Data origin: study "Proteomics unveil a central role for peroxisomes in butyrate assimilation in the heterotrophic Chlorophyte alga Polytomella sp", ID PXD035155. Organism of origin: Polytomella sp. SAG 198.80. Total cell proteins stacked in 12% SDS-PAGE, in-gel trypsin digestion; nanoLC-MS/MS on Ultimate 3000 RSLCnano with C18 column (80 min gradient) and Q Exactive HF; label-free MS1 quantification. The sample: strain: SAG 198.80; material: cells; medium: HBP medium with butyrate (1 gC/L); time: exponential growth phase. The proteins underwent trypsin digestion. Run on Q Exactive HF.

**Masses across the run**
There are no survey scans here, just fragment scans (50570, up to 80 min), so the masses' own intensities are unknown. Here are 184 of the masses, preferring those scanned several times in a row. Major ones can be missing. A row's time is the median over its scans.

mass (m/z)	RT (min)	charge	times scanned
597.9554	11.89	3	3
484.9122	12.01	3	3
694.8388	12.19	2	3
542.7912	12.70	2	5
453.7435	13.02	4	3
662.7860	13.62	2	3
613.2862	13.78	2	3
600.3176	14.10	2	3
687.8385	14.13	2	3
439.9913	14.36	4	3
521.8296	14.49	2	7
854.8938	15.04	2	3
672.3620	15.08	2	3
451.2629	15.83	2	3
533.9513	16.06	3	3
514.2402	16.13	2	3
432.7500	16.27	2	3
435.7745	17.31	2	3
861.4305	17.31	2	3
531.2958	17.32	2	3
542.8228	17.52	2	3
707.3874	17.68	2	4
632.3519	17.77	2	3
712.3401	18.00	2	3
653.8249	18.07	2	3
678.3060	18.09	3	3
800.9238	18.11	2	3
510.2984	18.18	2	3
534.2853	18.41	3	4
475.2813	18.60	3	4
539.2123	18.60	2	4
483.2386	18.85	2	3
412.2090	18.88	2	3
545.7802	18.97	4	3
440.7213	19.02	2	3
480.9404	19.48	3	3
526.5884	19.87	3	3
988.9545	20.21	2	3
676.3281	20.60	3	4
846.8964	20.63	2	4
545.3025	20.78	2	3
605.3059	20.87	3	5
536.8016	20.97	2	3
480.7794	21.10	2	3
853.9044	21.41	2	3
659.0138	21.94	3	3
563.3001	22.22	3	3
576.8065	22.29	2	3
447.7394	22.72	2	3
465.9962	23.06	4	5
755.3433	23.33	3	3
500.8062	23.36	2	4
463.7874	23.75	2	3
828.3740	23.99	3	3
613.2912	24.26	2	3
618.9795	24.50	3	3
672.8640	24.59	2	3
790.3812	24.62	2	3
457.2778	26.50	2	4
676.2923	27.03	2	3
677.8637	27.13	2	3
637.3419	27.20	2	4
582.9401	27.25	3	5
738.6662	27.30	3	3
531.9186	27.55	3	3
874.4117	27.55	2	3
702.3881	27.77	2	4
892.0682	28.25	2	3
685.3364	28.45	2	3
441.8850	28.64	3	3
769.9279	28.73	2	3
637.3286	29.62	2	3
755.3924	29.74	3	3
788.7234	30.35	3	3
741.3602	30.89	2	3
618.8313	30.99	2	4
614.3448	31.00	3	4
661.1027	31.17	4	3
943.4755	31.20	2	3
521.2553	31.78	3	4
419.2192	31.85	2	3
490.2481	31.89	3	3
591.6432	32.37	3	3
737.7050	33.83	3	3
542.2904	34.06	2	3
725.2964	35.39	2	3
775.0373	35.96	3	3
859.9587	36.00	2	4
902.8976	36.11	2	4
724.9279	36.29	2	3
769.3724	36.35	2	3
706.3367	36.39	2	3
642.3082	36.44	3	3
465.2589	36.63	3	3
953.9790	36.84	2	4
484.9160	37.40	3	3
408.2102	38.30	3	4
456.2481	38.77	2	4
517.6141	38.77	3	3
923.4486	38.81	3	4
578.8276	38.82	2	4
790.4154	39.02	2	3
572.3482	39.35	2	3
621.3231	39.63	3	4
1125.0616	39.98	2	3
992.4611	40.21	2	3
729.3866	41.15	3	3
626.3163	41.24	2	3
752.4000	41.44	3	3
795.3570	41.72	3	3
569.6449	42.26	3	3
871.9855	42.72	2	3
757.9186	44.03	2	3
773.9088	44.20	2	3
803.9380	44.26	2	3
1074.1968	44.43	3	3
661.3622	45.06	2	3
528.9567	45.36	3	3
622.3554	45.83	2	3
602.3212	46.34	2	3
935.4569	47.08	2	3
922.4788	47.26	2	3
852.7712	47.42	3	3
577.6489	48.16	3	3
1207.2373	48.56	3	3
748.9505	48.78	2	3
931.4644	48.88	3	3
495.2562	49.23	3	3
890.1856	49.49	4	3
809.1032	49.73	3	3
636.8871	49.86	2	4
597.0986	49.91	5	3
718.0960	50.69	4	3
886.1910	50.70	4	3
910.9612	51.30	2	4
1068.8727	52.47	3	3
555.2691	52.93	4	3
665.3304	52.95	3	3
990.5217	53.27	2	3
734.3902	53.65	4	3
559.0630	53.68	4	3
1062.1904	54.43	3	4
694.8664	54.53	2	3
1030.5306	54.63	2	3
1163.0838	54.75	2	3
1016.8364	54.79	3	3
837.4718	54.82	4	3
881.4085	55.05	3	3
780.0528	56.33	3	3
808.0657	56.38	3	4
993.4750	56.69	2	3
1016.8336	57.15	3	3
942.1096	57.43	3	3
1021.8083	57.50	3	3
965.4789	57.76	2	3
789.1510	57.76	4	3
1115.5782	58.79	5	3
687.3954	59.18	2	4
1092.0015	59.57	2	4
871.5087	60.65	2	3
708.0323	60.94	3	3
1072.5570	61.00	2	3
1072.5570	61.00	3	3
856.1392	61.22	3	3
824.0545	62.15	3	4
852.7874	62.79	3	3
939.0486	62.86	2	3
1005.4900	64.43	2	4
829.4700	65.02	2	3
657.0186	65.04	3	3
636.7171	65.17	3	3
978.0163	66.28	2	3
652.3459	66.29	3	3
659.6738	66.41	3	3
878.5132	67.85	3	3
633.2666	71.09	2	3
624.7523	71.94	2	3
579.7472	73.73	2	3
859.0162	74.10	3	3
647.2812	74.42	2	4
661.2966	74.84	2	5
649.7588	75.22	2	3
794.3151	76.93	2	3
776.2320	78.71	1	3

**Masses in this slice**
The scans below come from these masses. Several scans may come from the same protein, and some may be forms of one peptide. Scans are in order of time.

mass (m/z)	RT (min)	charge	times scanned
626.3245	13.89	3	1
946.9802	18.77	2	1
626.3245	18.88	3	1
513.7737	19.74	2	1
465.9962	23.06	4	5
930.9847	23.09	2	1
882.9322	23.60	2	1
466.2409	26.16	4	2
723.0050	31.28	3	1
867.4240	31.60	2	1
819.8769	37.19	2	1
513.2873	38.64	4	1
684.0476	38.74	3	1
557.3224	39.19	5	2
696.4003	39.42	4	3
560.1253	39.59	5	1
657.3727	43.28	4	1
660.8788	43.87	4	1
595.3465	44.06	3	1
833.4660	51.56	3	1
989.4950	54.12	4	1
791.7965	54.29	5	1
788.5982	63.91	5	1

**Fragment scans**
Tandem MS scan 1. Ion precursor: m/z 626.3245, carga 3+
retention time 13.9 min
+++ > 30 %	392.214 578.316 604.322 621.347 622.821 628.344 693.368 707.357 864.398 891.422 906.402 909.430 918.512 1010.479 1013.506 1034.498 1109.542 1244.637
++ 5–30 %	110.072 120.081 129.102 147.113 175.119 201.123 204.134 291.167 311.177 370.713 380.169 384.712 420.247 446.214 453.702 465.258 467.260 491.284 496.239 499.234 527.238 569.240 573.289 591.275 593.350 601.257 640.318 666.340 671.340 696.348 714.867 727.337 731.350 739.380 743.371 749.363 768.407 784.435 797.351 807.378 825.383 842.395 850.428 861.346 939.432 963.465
Suggested sequence: KLGANHFVTW[Oxidation]ESVTSGK
Match confidence: strong, 90%
Source protein: Enoyl reductase (ER) domain-containing protein (PPAR00522_LOCUS15430, A0A7S0VAU5, Polytomella parva)
Fragment ions:
110.072	immonium H
120.081	immonium F
129.102	y1-18
147.113	y1
201.123	int(VT)
204.134	y2
291.167	y3
311.177	b6(2+)
380.169	int(GANH)
384.712	b7(2+)
392.214	y4
446.214	y8-18(2+)
467.260	b5-17
491.284	y5
578.316	y6
593.350	a6
604.322	b6-17
621.347	b6
707.357	y7
743.371	b13(2+)
768.407	b7
891.422	y8-18
909.430	y8
1010.479	y9
1109.542	y10

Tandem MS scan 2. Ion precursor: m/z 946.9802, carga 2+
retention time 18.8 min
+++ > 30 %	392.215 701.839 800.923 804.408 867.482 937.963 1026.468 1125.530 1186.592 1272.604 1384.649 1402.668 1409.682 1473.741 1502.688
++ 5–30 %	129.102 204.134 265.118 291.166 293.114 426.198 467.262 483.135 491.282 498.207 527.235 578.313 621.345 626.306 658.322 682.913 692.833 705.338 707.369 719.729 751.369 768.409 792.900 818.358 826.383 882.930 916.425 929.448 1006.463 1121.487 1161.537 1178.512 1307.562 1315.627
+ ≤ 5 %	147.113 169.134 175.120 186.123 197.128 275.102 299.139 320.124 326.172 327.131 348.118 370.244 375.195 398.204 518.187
Against scan 1, the neutral mass is about 15.99 Da heavier. Recurring here: scan 1's b6, b7, y1, y2, y3, y4, y5 and y6. Shifted by that mass, divided by the ion's charge: that scan's b13(2+) to 751.369, y9 to 1026.468, y10 to 1125.530.
Suggested sequence: KLGANHFVTW[Dioxidation]ESVTSGK
Match confidence: strong, 85%
Source protein: Enoyl reductase (ER) domain-containing protein (PPAR00522_LOCUS15430, A0A7S0VAU5, Polytomella parva)
Fragment ions:
129.102	y1-18
147.113	y1
186.123	y2-18
204.134	y2
291.166	y3
320.124	int(TW[Dioxidation])
348.118	int(W[Dioxidation]E)
370.244	b4
392.215	y4
467.262	b5-17
491.282	y5
578.313	y6
621.345	b6
658.322	b11(2+)
692.833	b12-18(2+)
701.839	b12(2+)
705.338	y12(2+)
751.369	b13(2+)
768.409	b7
792.900	b14-18(2+)
826.383	y15(2+)
867.482	b8
882.930	y16(2+)
937.963	parent-18(2+)
1026.468	y9
1125.530	y10
1186.592	b10
1272.604	y11
1315.627	b11
1384.649	b12-18
1402.668	b12
1409.682	y12

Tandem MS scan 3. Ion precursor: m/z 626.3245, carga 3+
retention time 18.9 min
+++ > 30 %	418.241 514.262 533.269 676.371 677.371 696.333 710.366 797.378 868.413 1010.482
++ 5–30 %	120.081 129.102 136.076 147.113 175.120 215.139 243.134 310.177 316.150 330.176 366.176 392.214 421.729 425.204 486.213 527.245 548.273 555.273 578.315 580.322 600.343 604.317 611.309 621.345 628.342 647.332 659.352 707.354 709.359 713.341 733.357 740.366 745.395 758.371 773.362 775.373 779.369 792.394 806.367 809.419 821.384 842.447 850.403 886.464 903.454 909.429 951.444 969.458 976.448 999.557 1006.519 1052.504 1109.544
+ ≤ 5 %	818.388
Same precursor as scan 1, but 5 min later. The peaks in common include scan 1's b6, y1, y4, y6, y7, y8, y9 and y10.
Suggested sequence: KLGANHFVTW[Oxidation]ESVTSGK
Match confidence: strong, 90%
Source protein: Enoyl reductase (ER) domain-containing protein (PPAR00522_LOCUS15430, A0A7S0VAU5, Polytomella parva)
Fragment ions:
120.081	immonium F
129.102	y1-18
147.113	y1
392.214	y4
555.273	y10(2+)
578.315	y6
604.317	b6-17
621.345	b6
707.354	y7
818.388	y15(2+)
909.429	y8
1010.482	y9
1109.544	y10

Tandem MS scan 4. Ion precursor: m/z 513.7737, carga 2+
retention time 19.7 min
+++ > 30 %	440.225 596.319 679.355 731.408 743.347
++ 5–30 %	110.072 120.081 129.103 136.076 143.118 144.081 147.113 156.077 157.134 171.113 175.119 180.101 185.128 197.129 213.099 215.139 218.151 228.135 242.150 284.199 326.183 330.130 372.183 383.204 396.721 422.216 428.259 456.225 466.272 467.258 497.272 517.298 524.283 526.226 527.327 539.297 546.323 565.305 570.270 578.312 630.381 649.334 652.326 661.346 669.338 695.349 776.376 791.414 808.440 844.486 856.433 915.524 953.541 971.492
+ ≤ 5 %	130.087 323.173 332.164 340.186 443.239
Suggested sequence: VAIM[Oxidation]GVGGLGH
Match confidence: very strong, 99%
Source protein: Enoyl reductase (ER) domain-containing protein (PPAR00522_LOCUS15430, A0A7S0VAU5, Polytomella parva)
Fragment ions:
110.072	immonium H
143.118	a2
156.077	y1
171.113	b2
213.099	y2
228.135	int(GGL)
284.199	b3
326.183	y3
332.164	int(AIM[Oxidation])
372.183	y8(2+)
383.204	y4
440.225	y5
539.297	y6
596.319	y7
679.355	y8-64
743.347	y8
856.433	y9

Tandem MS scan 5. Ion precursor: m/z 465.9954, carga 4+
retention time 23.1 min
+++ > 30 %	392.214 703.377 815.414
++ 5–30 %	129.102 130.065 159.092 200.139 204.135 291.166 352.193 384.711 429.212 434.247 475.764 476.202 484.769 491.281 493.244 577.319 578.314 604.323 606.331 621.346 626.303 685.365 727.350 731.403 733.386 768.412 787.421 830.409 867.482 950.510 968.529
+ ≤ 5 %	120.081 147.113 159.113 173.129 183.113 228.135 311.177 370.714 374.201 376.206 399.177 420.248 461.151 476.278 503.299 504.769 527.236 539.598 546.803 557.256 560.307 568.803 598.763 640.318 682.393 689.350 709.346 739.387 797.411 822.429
Compared with scan 1, the neutral mass is about 16.00 Da lighter. Shared peaks include scan 1's b7, b7(2+), y1, y2, y3, y4, y5 and y6.
Suggested sequence: KLGANHFVTWESVTSGK
Match confidence: very strong, 99%
Source protein: Enoyl reductase (ER) domain-containing protein (PPAR00522_LOCUS15430, A0A7S0VAU5, Polytomella parva)
Fragment ions:
120.081	immonium F
129.102	y1-18
147.113	y1
159.092	immonium W
204.135	y2
291.166	y3
311.177	b6(2+)
374.201	y4-18
384.711	b7(2+)
392.214	y4
399.177	int(NHF)
434.247	b8(2+)
475.764	b9-18(2+)
484.769	b9(2+)
491.281	y5
560.307	y6-18
568.803	b10-18(2+)
578.314	y6
604.323	b6-17
621.346	b6
768.412	b7
867.482	b8
968.529	b9

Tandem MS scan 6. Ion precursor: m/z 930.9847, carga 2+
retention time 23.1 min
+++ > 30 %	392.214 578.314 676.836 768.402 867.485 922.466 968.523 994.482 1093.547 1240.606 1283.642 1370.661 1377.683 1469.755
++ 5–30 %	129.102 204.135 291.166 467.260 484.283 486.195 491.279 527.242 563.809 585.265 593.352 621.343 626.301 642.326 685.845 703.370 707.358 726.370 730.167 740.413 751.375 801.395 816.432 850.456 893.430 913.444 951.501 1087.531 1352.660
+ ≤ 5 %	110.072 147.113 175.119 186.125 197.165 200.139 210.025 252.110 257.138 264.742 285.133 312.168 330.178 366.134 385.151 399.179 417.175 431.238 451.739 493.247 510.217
The same neutral mass as scan 5, at another charge and at about the same time. Recurring here: scan 5's b8, b9, y1, y2, y3, y4, y5 and y6.
Suggested sequence: KLGANHFVTWESVTSGK
Match confidence: very strong, 99%
Source protein: Enoyl reductase (ER) domain-containing protein (PPAR00522_LOCUS15430, A0A7S0VAU5, Polytomella parva)
Fragment ions:
110.072	immonium H
129.102	y1-18
147.113	y1
186.125	y2-18
204.135	y2
252.110	int(NH)
257.138	int(HF-28)
285.133	int(HF)
291.166	y3
392.214	y4
399.179	int(NHF)
417.175	int(TWE)
467.260	b5-17
484.283	b5
491.279	y5
578.314	y6
593.352	a6
621.343	b6
642.326	b11(2+)
676.836	b12-18(2+)
685.845	b12(2+)
707.358	y7
726.370	b13-18(2+)
740.413	a7
751.375	b7-17
768.402	b7
801.395	y15-18(2+)
850.456	b8-17
867.485	b8
893.430	y8
922.466	parent-17(2+)
951.501	b9-17
968.523	b9
994.482	y9
1093.547	y10
1240.606	y11
1283.642	b11
1352.660	b12-18
1370.661	b12
1377.683	y12
1469.755	b13

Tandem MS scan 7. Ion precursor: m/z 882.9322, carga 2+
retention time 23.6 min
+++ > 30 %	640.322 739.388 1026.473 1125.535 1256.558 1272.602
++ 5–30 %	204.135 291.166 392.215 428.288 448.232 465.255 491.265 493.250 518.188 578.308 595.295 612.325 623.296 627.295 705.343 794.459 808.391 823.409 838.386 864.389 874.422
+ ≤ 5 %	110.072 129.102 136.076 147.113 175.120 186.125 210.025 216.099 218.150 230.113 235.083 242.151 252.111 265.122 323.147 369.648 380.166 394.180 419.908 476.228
Against scan 2, the neutral mass is about 128.10 Da lighter. Recurring here: scan 2's y2, y3, y4, y6, y9, y10, y11 and y12(2+). Moved by the same mass: scan 2's b4 to 242.151 (b3 here), b6 to 493.250 (b5 here), b7 to 640.322 (b6 here), b8 to 739.388 (b7 here).
Suggested sequence: LGANHFVTW[Dioxidation]ESVTSGK
Match confidence: strong, 85%
Source protein: Enoyl reductase (ER) domain-containing protein (PPAR00522_LOCUS15430, A0A7S0VAU5, Polytomella parva)
Fragment ions:
110.072	immonium H
129.102	y1-18
147.113	y1
186.125	y2-18
204.135	y2
242.151	b3
252.111	int(NH)
291.166	y3
323.147	int(ANH)
380.166	int(GANH)
392.215	y4
465.255	a5
476.228	b5-17
493.250	b5
578.308	y6
612.325	a6
623.296	b6-17
640.322	b6
705.343	y12(2+)
739.388	b7
823.409	b8-17
874.422	parent-17(2+)
1026.473	y9
1125.535	y10
1256.558	b11-18
1272.602	y11

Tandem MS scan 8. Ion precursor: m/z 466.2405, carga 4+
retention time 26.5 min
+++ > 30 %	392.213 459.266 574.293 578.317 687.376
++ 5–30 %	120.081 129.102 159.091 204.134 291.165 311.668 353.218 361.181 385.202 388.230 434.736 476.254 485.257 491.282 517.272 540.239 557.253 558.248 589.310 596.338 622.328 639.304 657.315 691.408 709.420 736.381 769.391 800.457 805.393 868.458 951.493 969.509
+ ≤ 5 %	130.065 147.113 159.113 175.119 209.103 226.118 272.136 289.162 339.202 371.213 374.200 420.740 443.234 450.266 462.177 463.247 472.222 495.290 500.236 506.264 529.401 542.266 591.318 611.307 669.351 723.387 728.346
Compared with scan 6, the neutral mass is about 0.98 Da heavier. The peaks in common include scan 6's y1, y2, y3, y4, y5 and y6. Moved by the same mass: that scan's b6 to 622.328, b7 to 769.391, b8 to 868.458, b9 to 969.509.
Suggested sequence: KLGAN[Deamidated]HFVTWESVTSGK
Match confidence: strong, 90%
Source protein: Enoyl reductase (ER) domain-containing protein (PPAR00522_LOCUS15430, A0A7S0VAU5, Polytomella parva)
Fragment ions:
120.081	immonium F
129.102	y1-18
147.113	y1
159.091	immonium W
204.134	y2
291.165	y3
311.668	b6(2+)
353.218	b4-17
374.200	y4-18
385.202	b7(2+)
392.213	y4
434.736	b8(2+)
476.254	b9-18(2+)
485.257	b9(2+)
491.282	y5
578.317	y6
622.328	b6
769.391	b7
868.458	b8
951.493	b9-18
969.509	b9

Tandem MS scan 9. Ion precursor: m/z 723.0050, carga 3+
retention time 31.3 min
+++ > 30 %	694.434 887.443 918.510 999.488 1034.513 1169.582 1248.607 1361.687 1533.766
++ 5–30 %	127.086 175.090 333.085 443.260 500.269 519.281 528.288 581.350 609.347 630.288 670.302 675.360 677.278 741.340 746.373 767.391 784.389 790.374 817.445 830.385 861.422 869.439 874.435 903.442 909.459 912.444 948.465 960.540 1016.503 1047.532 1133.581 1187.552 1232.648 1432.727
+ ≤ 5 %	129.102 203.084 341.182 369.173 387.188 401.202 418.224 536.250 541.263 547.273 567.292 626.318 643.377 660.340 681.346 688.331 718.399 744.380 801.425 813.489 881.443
Suggested sequence: AMGC[Carbamidomethyl]DVTAIDVFPDKEAEAK
Match confidence: very strong, 99%
Source protein: Enoyl reductase (ER) domain-containing protein (PPAR00522_LOCUS15430, A0A7S0VAU5, Polytomella parva)
Fragment ions:
129.102	y1-18
175.090	a2
203.084	b2
333.085	int(GC[Carbamidomethyl]D)
341.182	int(PDK)
387.188	y7-17(2+)
401.202	y4-17
418.224	y4
541.263	int(PDKEA)
547.273	y5
567.292	y10(2+)
670.302	int(PDKEAE)
675.360	y6
681.346	y12(2+)
767.391	y14(2+)
869.439	y8-18
874.435	y16(2+)
887.443	y8
1016.503	y9-18
1034.513	y9
1133.581	y10
1248.607	y11
1361.687	y12
1432.727	y13
1533.766	y14

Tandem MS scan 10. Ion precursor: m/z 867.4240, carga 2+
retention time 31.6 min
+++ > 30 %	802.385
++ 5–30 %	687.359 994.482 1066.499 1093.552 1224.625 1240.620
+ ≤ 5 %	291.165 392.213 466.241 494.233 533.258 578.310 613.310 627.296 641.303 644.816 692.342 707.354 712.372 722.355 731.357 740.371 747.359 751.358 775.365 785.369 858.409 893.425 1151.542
Compared with scan 8, this peptide measures about 128.10 Da lighter. Recurring here: that scan's y3, y4 and y6. Shifted by that mass: that scan's b6 to 494.233 (b5 here), b7 to 641.303 (b6 here), b8 to 740.371 (b7 here).
Suggested sequence: LGAN[Deamidated]HFVTWESVTSGK
Match confidence: strong, 90%
Source protein: Enoyl reductase (ER) domain-containing protein (PPAR00522_LOCUS15430, A0A7S0VAU5, Polytomella parva)
Fragment ions:
291.165	y3
392.213	y4
466.241	a5
494.233	b5
578.310	y6
613.310	a6
641.303	b6
707.354	y7
712.372	a7
722.355	b13(2+)
740.371	b7
785.369	b15-18(2+)
893.425	y8
994.482	y9
1093.552	y10
1240.620	y11

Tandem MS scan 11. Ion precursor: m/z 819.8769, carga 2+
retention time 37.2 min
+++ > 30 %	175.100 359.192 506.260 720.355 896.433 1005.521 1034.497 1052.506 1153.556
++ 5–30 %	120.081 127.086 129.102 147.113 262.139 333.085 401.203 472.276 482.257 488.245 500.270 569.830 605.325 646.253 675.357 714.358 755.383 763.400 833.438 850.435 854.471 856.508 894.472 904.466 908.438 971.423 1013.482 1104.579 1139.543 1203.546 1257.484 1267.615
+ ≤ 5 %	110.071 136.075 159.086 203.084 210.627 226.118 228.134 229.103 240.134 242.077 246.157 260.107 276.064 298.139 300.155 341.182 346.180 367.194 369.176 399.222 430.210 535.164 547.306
Compared with scan 9, this peptide measures about 528.25 Da lighter. Shared peaks include scan 9's b2. Shifted by that mass: scan 9's y8 to 359.192 (y3 here), y9 to 506.260 (y4 here), y10 to 605.325 (y5 here), y11 to 720.355 (y6 here), y12 to 833.438 (y7 here).
Suggested sequence: AMGC[Carbamidomethyl]DVTAIDVFPDK
Match confidence: very strong, 99%
Source protein: Enoyl reductase (ER) domain-containing protein (PPAR00522_LOCUS15430, A0A7S0VAU5, Polytomella parva)
Fragment ions:
120.081	immonium F
129.102	y1-18
147.113	y1
203.084	b2
260.107	b3
262.139	y2
276.064	int(C[Carbamidomethyl]D)
300.155	int(AID)
333.085	int(GC[Carbamidomethyl]D)
341.182	y3-18
359.192	y3
399.222	int(AIDV)
401.203	int(TAID)
488.245	y4-18
506.260	y4
535.164	b5
605.325	y5
720.355	y6
833.438	y7
1005.521	y9

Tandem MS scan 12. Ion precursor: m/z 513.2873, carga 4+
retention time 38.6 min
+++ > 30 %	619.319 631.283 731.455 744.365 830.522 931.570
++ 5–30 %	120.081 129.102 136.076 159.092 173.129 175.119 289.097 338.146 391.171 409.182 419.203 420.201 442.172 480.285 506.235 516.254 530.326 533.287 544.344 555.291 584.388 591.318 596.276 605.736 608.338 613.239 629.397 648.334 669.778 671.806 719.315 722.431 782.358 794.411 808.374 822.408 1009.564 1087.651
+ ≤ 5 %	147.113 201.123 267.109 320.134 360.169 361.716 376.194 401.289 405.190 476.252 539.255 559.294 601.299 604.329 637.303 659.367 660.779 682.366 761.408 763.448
Suggested sequence: EHAAPLLC[Carbamidomethyl]AGVTVFAPLKR
Match confidence: very strong, 99%
Source protein: Enoyl reductase (ER) domain-containing protein (PPAR00522_LOCUS15430, A0A7S0VAU5, Polytomella parva)
Fragment ions:
120.081	immonium F
173.129	int(VT-28)
175.119	y1
201.123	int(VT)
267.109	b2
289.097	int(C[Carbamidomethyl]AG)
320.134	b3-18
338.146	b3
391.171	b4-18
409.182	b4
506.235	b5
584.388	y5
619.319	b6
731.455	y6
830.522	y7
931.570	y8
1087.651	y10

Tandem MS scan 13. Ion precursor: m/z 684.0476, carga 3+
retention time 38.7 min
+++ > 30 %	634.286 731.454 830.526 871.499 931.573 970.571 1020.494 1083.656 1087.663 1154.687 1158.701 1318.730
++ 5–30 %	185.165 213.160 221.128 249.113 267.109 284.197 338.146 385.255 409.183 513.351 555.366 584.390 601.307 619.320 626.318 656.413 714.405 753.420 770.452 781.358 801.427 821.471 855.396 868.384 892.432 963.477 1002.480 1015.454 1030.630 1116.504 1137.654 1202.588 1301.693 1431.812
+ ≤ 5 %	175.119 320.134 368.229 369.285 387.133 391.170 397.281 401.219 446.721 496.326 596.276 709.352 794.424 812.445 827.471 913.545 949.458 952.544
The same neutral mass as scan 12, in a different charge state and at about the same time. Shared peaks include scan 12's b4, b6, y1, y5, y6, y7, y8 and y10.
Suggested sequence: EHAAPLLC[Carbamidomethyl]AGVTVFAPLKR
Match confidence: very strong, 99%
Source protein: Enoyl reductase (ER) domain-containing protein (PPAR00522_LOCUS15430, A0A7S0VAU5, Polytomella parva)
Fragment ions:
175.119	y1
267.109	b2
320.134	b3-18
338.146	b3
391.170	b4-18
409.183	b4
446.721	b8(2+)
496.326	y4-17
513.351	y4
584.390	y5
601.307	b6-18
619.320	b6
731.454	y6
830.526	y7
892.432	b8
931.573	y8
963.477	b9
1002.480	b10-18
1020.494	b10
1087.663	y10
1158.701	y11
1202.588	b12-18
1318.730	y12
1431.812	y13

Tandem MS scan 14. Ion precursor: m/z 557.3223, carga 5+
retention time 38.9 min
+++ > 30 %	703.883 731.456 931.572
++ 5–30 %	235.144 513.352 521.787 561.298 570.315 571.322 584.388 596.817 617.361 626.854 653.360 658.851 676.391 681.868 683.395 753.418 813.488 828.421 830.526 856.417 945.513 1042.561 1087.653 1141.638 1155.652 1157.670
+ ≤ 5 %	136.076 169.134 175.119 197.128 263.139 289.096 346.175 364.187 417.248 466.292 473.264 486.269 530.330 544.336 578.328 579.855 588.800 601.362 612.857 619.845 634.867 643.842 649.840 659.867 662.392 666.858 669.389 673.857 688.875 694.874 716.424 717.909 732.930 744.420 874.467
Against scan 13, this peptide measures about 732.45 Da heavier. Shared peaks include scan 13's y1, y4, y5, y6, y7, y8 and y10. Shifted by that mass: that scan's b4 to 1141.638 (b11 here).
Suggested sequence: VPPTLKPEHAAPLLC[Carbamidomethyl]AGVTVFAPLKR
Match confidence: very strong, 99%
Source protein: Enoyl reductase (ER) domain-containing protein (PPAR00522_LOCUS15430, A0A7S0VAU5, Polytomella parva)
Fragment ions:
169.134	a2
175.119	y1
197.128	b2
289.096	int(C[Carbamidomethyl]AG)
466.292	y8(2+)
513.352	y4
544.336	y10(2+)
571.322	b11(2+)
579.855	y11(2+)
584.388	y5
619.845	b12(2+)
659.867	y12(2+)
676.391	b13(2+)
731.456	y6
732.930	b14(2+)
830.526	y7
931.572	y8
1087.653	y10
1141.638	b11

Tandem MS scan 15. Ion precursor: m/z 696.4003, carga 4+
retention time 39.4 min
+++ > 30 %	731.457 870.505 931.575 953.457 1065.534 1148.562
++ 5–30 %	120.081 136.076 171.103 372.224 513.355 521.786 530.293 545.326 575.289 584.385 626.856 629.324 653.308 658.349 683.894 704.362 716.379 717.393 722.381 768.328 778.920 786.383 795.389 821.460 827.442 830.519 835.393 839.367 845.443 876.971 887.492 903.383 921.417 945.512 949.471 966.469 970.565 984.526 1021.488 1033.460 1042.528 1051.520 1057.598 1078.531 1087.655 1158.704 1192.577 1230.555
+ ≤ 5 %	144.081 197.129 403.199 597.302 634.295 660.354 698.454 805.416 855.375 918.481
Same neutral mass as scan 14, at another charge and at about the same time. Recurring here: scan 14's b2, y4, y5, y6, y7, y8 and y10.
Suggested sequence: VPPTLKPEHAAPLLC[Carbamidomethyl]AGVTVFAPLKR
Match confidence: strong, 90%
Source protein: Enoyl reductase (ER) domain-containing protein (PPAR00522_LOCUS15430, A0A7S0VAU5, Polytomella parva)
Fragment ions:
120.081	immonium F
197.129	b2
513.355	y4
584.385	y5
731.457	y6
830.519	y7
876.971	b17(2+)
931.575	y8
1087.655	y10
1158.704	y11

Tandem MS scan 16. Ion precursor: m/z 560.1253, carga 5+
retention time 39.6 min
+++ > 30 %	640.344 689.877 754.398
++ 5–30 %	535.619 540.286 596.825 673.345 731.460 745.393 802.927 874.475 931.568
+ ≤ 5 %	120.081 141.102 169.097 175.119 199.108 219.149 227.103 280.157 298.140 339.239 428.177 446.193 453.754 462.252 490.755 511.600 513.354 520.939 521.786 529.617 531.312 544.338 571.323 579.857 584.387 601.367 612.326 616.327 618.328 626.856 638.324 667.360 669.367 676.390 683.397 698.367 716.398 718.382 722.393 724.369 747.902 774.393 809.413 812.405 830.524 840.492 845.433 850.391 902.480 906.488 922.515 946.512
Suggested sequence: VPPTLK[Methyl]PEHAAPLLC[Carbamidomethyl]AGVTVFAPLKR
Match confidence: very weak, 20%
Could also be: VPPTLKPE[Methyl]HAAPLLC[Carbamidomethyl]AGVTVFAPLKR - very weak, 15%
Source protein: Enoyl reductase (ER) domain-containing protein (PPAR00522_LOCUS15430, A0A7S0VAU5, Polytomella parva), if the peptide is right
Fragment ions for the leading candidate:
120.081	immonium F
175.119	y1
513.354	y4
544.338	y10(2+)
579.857	y11(2+)
584.387	y5
626.856	b12(2+)
683.397	b13(2+)
716.398	y13(2+)
731.460	y6
830.524	y7
931.568	y8

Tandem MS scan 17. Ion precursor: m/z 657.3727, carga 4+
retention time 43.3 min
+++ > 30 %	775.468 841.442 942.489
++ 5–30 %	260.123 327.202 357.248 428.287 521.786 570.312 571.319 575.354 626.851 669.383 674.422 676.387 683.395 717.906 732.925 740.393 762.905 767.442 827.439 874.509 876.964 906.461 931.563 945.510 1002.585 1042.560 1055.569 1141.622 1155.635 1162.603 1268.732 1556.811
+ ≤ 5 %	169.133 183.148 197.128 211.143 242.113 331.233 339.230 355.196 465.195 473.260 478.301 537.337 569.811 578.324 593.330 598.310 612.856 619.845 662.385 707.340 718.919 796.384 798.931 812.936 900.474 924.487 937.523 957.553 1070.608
Relative to scan 15, this peptide measures about 156.11 Da lighter. Recurring here: that scan's b2 and b17(2+). Shifted by that mass: scan 15's y4 to 357.248 (y3 here), y6 to 575.354 (y5 here), y7 to 674.422 (y6 here), y8 to 775.468 (y7 here), y10 to 931.563 (y9 here).
Suggested sequence: VPPTLKPEHAAPLLC[Carbamidomethyl]AGVTVFAPLK
Match confidence: very strong, 99%
Source protein: Enoyl reductase (ER) domain-containing protein (PPAR00522_LOCUS15430, A0A7S0VAU5, Polytomella parva)
Fragment ions:
169.133	a2
197.128	b2
355.196	int(KPE)
357.248	y3
428.287	y4
537.337	int(PPTLK)
571.319	b11(2+)
575.354	y5
619.845	b12(2+)
674.422	y6
676.387	b13(2+)
732.925	b14(2+)
775.468	y7
812.936	b15(2+)
876.964	b17(2+)
931.563	y9
1002.585	y10
1070.608	b10
1141.622	b11

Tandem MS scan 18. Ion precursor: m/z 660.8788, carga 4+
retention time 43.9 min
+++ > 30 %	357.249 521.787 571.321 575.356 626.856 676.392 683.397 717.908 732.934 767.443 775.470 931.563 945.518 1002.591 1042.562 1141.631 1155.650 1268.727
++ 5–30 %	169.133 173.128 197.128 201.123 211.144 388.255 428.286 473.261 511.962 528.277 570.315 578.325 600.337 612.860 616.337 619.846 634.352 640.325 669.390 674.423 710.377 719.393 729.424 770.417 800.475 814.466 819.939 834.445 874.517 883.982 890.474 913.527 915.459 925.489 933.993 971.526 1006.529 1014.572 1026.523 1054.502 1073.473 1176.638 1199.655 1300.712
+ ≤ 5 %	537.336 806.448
Compared with scan 17, the neutral mass is about 14.02 Da heavier. Shared peaks include scan 17's b14(2+), y3, y4, y5, y6, y7, y9 and y10. Moved by the same mass, divided by the ion's charge: that scan's b17(2+) to 883.982.
Suggested sequence: VPPTLKPEHAAPLLC[Propionamide]AGVTVFAPLK
Match confidence: moderate, 75%
Source protein: Enoyl reductase (ER) domain-containing protein (PPAR00522_LOCUS15430, A0A7S0VAU5, Polytomella parva), if the peptide is right
Fragment ions:
169.133	a2
173.128	int(VT-28)
197.128	b2
201.123	int(VT)
211.144	int(PL)
357.249	y3
428.286	y4
537.336	int(PPTLK)
571.321	b11(2+)
575.356	y5
619.846	b12(2+)
674.423	y6
676.392	b13(2+)
732.934	b14(2+)
775.470	y7
883.982	b17(2+)
931.563	y9
945.518	y18-18(2+)
1002.591	y10
1141.631	b11
1176.638	y11

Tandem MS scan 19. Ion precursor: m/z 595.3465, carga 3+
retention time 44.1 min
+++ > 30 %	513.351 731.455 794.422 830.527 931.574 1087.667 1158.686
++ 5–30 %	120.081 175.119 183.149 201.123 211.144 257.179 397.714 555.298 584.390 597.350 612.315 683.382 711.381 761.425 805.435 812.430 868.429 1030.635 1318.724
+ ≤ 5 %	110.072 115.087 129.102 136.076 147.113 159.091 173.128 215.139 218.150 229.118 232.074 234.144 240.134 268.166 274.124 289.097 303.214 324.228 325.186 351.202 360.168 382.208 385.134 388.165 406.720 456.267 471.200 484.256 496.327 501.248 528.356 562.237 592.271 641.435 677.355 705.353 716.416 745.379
Relative to scan 12, this peptide measures about 266.10 Da lighter. Shared peaks include scan 12's y1, y5, y6, y7, y8 and y10. Shifted by that mass: scan 12's b5 to 240.134 (b3 here).
Suggested sequence: AAPLLC[Carbamidomethyl]AGVTVFAPLKR
Match confidence: very strong, 99%
Source protein: Enoyl reductase (ER) domain-containing protein (PPAR00522_LOCUS15430, A0A7S0VAU5, Polytomella parva)
Fragment ions:
115.087	a2
120.081	immonium F
173.128	int(VT-28)
175.119	y1
183.149	int(PL-28)
201.123	int(VT)
211.144	int(PL)
232.074	int(C[Carbamidomethyl]A)
240.134	b3
257.179	y4(2+)
274.124	int(LC[Carbamidomethyl])
289.097	int(C[Carbamidomethyl]AG)
303.214	y2
324.228	int(PLL)
388.165	int(C[Carbamidomethyl]AGV)
484.256	int(PLLC[Carbamidomethyl])
496.327	y4-17
513.351	y4
555.298	int(PLLC[Carbamidomethyl]A)
584.390	y5
612.315	int(PLLC[Carbamidomethyl]AG)
716.416	y13(2+)
731.455	y6
830.527	y7
931.574	y8
1030.635	y9
1087.667	y10
1158.686	y11
1318.724	y12

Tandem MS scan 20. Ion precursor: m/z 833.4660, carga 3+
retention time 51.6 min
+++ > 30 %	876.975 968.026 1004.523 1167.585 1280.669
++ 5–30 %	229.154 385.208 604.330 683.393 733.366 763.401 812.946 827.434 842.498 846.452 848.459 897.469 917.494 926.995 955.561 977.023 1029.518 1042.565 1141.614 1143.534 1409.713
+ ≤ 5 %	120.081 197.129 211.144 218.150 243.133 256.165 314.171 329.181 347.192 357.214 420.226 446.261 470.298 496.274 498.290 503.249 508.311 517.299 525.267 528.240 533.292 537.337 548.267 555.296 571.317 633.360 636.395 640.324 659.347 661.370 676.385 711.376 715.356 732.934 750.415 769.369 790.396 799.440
Compared with scan 17, the neutral mass is about 128.09 Da lighter. The peaks in common include that scan's b2, b11, b11(2+), b13(2+), b14(2+), b15(2+) and b17(2+).
Suggested sequence: VPPTLKPEHAAPLLC[Carbamidomethyl]AGVTVFAPL
Match confidence: strong, 90%
Source protein: Enoyl reductase (ER) domain-containing protein (PPAR00522_LOCUS15430, A0A7S0VAU5, Polytomella parva)
Fragment ions:
120.081	immonium F
197.129	b2
211.144	y2-18
229.154	y2
329.181	int(AGVT)
357.214	int(GVTV)
508.311	b5
537.337	int(PPTLK)
555.296	int(PLLC[Carbamidomethyl]A)
571.317	b11(2+)
676.385	b13(2+)
732.934	b14(2+)
812.946	b15(2+)
848.459	b16(2+)
876.975	b17(2+)
917.494	b18-18(2+)
968.026	b19-18(2+)
977.023	b19(2+)
1141.614	b11

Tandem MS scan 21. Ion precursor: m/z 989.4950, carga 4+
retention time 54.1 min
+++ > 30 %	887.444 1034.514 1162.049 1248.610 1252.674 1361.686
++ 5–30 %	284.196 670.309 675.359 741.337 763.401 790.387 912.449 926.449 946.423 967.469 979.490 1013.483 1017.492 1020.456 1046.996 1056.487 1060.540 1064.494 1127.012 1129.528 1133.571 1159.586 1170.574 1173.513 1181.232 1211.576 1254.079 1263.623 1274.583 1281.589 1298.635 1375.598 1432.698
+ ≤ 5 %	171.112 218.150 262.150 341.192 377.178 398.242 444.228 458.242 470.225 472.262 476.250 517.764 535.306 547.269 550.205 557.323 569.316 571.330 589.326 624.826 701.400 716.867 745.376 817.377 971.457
Against scan 9, the neutral mass is about 1787.96 Da heavier. The peaks in common include scan 9's y5, y6, y8, y9, y10, y11 and y12.
Suggested sequence: VAIMGVGGLGHLAIQFAHAM[Oxidation]GC[Carbamidomethyl]DVTAIDVFPDKEAEAK
Match confidence: strong, 85%
Source protein: Enoyl reductase (ER) domain-containing protein (PPAR00522_LOCUS15430, A0A7S0VAU5, Polytomella parva)
Fragment ions:
171.112	b2
218.150	y2
284.196	b3
444.228	y8(2+)
470.225	int(PDKE)
472.262	b5
517.764	y9(2+)
547.269	y5
571.330	b6
675.359	y6
716.867	y13(2+)
790.387	y7
887.444	y8
1017.492	y9-17
1034.514	y9
1056.487	y19(2+)
1133.571	y10
1162.049	b23(2+)
1211.576	b24(2+)
1248.610	y11
1361.686	y12

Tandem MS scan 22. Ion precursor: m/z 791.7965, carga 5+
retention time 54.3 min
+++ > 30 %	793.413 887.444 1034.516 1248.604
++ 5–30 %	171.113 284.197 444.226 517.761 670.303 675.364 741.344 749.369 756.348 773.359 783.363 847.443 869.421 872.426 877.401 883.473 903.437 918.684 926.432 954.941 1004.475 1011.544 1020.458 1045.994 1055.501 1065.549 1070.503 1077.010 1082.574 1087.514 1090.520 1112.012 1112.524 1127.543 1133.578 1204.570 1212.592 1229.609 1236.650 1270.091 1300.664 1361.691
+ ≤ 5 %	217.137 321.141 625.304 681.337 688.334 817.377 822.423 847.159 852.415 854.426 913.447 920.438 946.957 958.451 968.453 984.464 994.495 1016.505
Suggested sequence: VAIMGVGGLGHLAIQFAHAM[Oxidation]GC[Carbamidomethyl]DVTAIDVFPDKEAEAK
Match confidence: very weak, 30%
Could also be: VAIM[Oxidation]GVGGLGHLAIQFAHAMGC[Carbamidomethyl]DVTAIDVFPDKEAEAK - very weak, 25%
Source protein: Enoyl reductase (ER) domain-containing protein (PPAR00522_LOCUS15430, A0A7S0VAU5, Polytomella parva), if the peptide is right
Fragment ions for the leading candidate:
171.113	b2
284.197	b3
444.226	y8(2+)
517.761	y9(2+)
670.303	int(PDKEAE)
675.364	y6
773.359	y7-17
869.421	y8-18
887.444	y8
1016.505	y9-18
1034.516	y9
1133.578	y10
1248.604	y11
1361.691	y12

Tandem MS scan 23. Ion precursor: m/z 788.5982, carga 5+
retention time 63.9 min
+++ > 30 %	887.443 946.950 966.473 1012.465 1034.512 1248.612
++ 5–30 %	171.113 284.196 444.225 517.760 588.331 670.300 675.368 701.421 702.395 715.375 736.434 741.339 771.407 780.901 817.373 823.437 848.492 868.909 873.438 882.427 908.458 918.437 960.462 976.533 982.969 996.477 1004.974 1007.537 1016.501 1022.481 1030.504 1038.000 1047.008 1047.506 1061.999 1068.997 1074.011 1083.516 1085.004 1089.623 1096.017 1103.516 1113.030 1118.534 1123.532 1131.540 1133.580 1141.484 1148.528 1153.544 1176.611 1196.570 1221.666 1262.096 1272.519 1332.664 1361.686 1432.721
Compared with scan 21, this peptide measures about 16.00 Da lighter. Recurring here: that scan's y6, y8, y8(2+), y9, y9(2+), y10, y11 and y12.
Suggested sequence: VAIMGVGGLGHLAIQFAHAMGC[Carbamidomethyl]DVTAIDVFPDKEAEAK
Match confidence: strong, 90%
Source protein: Enoyl reductase (ER) domain-containing protein (PPAR00522_LOCUS15430, A0A7S0VAU5, Polytomella parva)
Fragment ions:
171.113	b2
284.196	b3
444.225	y8(2+)
517.760	y9(2+)
670.300	int(PDKEAE)
675.368	y6
887.443	y8
982.969	y18(2+)
1007.537	b21-18(2+)
1016.501	y9-18
1034.512	y9
1123.532	y32(3+)
1133.580	y10
1248.612	y11
1361.686	y12
1432.721	y13

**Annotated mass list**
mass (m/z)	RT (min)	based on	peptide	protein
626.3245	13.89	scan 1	KLGANHFVTW[Oxidation]ESVTSGK	Enoyl reductase (ER) domain-containing protein (A0A7S0VAU5)
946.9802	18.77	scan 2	KLGANHFVTW[Dioxidation]ESVTSGK	Enoyl reductase (ER) domain-containing protein (A0A7S0VAU5)
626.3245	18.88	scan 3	KLGANHFVTW[Oxidation]ESVTSGK	Enoyl reductase (ER) domain-containing protein (A0A7S0VAU5)
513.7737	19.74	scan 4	VAIM[Oxidation]GVGGLGH	Enoyl reductase (ER) domain-containing protein (A0A7S0VAU5)
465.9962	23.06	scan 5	KLGANHFVTWESVTSGK	Enoyl reductase (ER) domain-containing protein (A0A7S0VAU5)
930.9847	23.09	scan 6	KLGANHFVTWESVTSGK	Enoyl reductase (ER) domain-containing protein (A0A7S0VAU5)
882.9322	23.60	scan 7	LGANHFVTW[Dioxidation]ESVTSGK	Enoyl reductase (ER) domain-containing protein (A0A7S0VAU5)
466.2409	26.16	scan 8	KLGAN[Deamidated]HFVTWESVTSGK	Enoyl reductase (ER) domain-containing protein (A0A7S0VAU5)
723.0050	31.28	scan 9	AMGC[Carbamidomethyl]DVTAIDVFPDKEAEAK	Enoyl reductase (ER) domain-containing protein (A0A7S0VAU5)
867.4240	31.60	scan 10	LGAN[Deamidated]HFVTWESVTSGK	Enoyl reductase (ER) domain-containing protein (A0A7S0VAU5)
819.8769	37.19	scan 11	AMGC[Carbamidomethyl]DVTAIDVFPDK	Enoyl reductase (ER) domain-containing protein (A0A7S0VAU5)
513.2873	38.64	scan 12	EHAAPLLC[Carbamidomethyl]AGVTVFAPLKR	Enoyl reductase (ER) domain-containing protein (A0A7S0VAU5)
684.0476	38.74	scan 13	EHAAPLLC[Carbamidomethyl]AGVTVFAPLKR	Enoyl reductase (ER) domain-containing protein (A0A7S0VAU5)
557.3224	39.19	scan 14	VPPTLKPEHAAPLLC[Carbamidomethyl]AGVTVFAPLKR	Enoyl reductase (ER) domain-containing protein (A0A7S0VAU5)
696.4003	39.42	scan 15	VPPTLKPEHAAPLLC[Carbamidomethyl]AGVTVFAPLKR	Enoyl reductase (ER) domain-containing protein (A0A7S0VAU5)
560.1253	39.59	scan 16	VPPTLK[Methyl]PEHAAPLLC[Carbamidomethyl]AGVTVFAPLKR (only a guess)	Enoyl reductase (ER) domain-containing protein (A0A7S0VAU5), if the peptide is right
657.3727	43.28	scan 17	VPPTLKPEHAAPLLC[Carbamidomethyl]AGVTVFAPLK	Enoyl reductase (ER) domain-containing protein (A0A7S0VAU5)
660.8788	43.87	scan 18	VPPTLKPEHAAPLLC[Propionamide]AGVTVFAPLK (uncertain)	Enoyl reductase (ER) domain-containing protein (A0A7S0VAU5), if the peptide is right
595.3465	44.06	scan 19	AAPLLC[Carbamidomethyl]AGVTVFAPLKR	Enoyl reductase (ER) domain-containing protein (A0A7S0VAU5)
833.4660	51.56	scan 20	VPPTLKPEHAAPLLC[Carbamidomethyl]AGVTVFAPL	Enoyl reductase (ER) domain-containing protein (A0A7S0VAU5)
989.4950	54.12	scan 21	VAIMGVGGLGHLAIQFAHAM[Oxidation]GC[Carbamidomethyl]DVTAIDVFPDKEAEAK	Enoyl reductase (ER) domain-containing protein (A0A7S0VAU5)
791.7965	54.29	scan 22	VAIMGVGGLGHLAIQFAHAM[Oxidation]GC[Carbamidomethyl]DVTAIDVFPDKEAEAK (only a guess)	Enoyl reductase (ER) domain-containing protein (A0A7S0VAU5), if the peptide is right
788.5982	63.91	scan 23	VAIMGVGGLGHLAIQFAHAMGC[Carbamidomethyl]DVTAIDVFPDKEAEAK	Enoyl reductase (ER) domain-containing protein (A0A7S0VAU5)

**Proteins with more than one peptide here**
- Scans 1, 2, 3, 4, 5, 6, 7, 8, 9, 10, 11, 12, 13, 14, 15, 17, 19, 20, 21 and 23: 11 peptides of Enoyl reductase (ER) domain-containing protein (PPAR00522_LOCUS15430, A0A7S0VAU5, Polytomella parva). These scans cover residues 218-243 and 252-306 of its 425 residues. Scans 16, 18 and 22 may belong here too.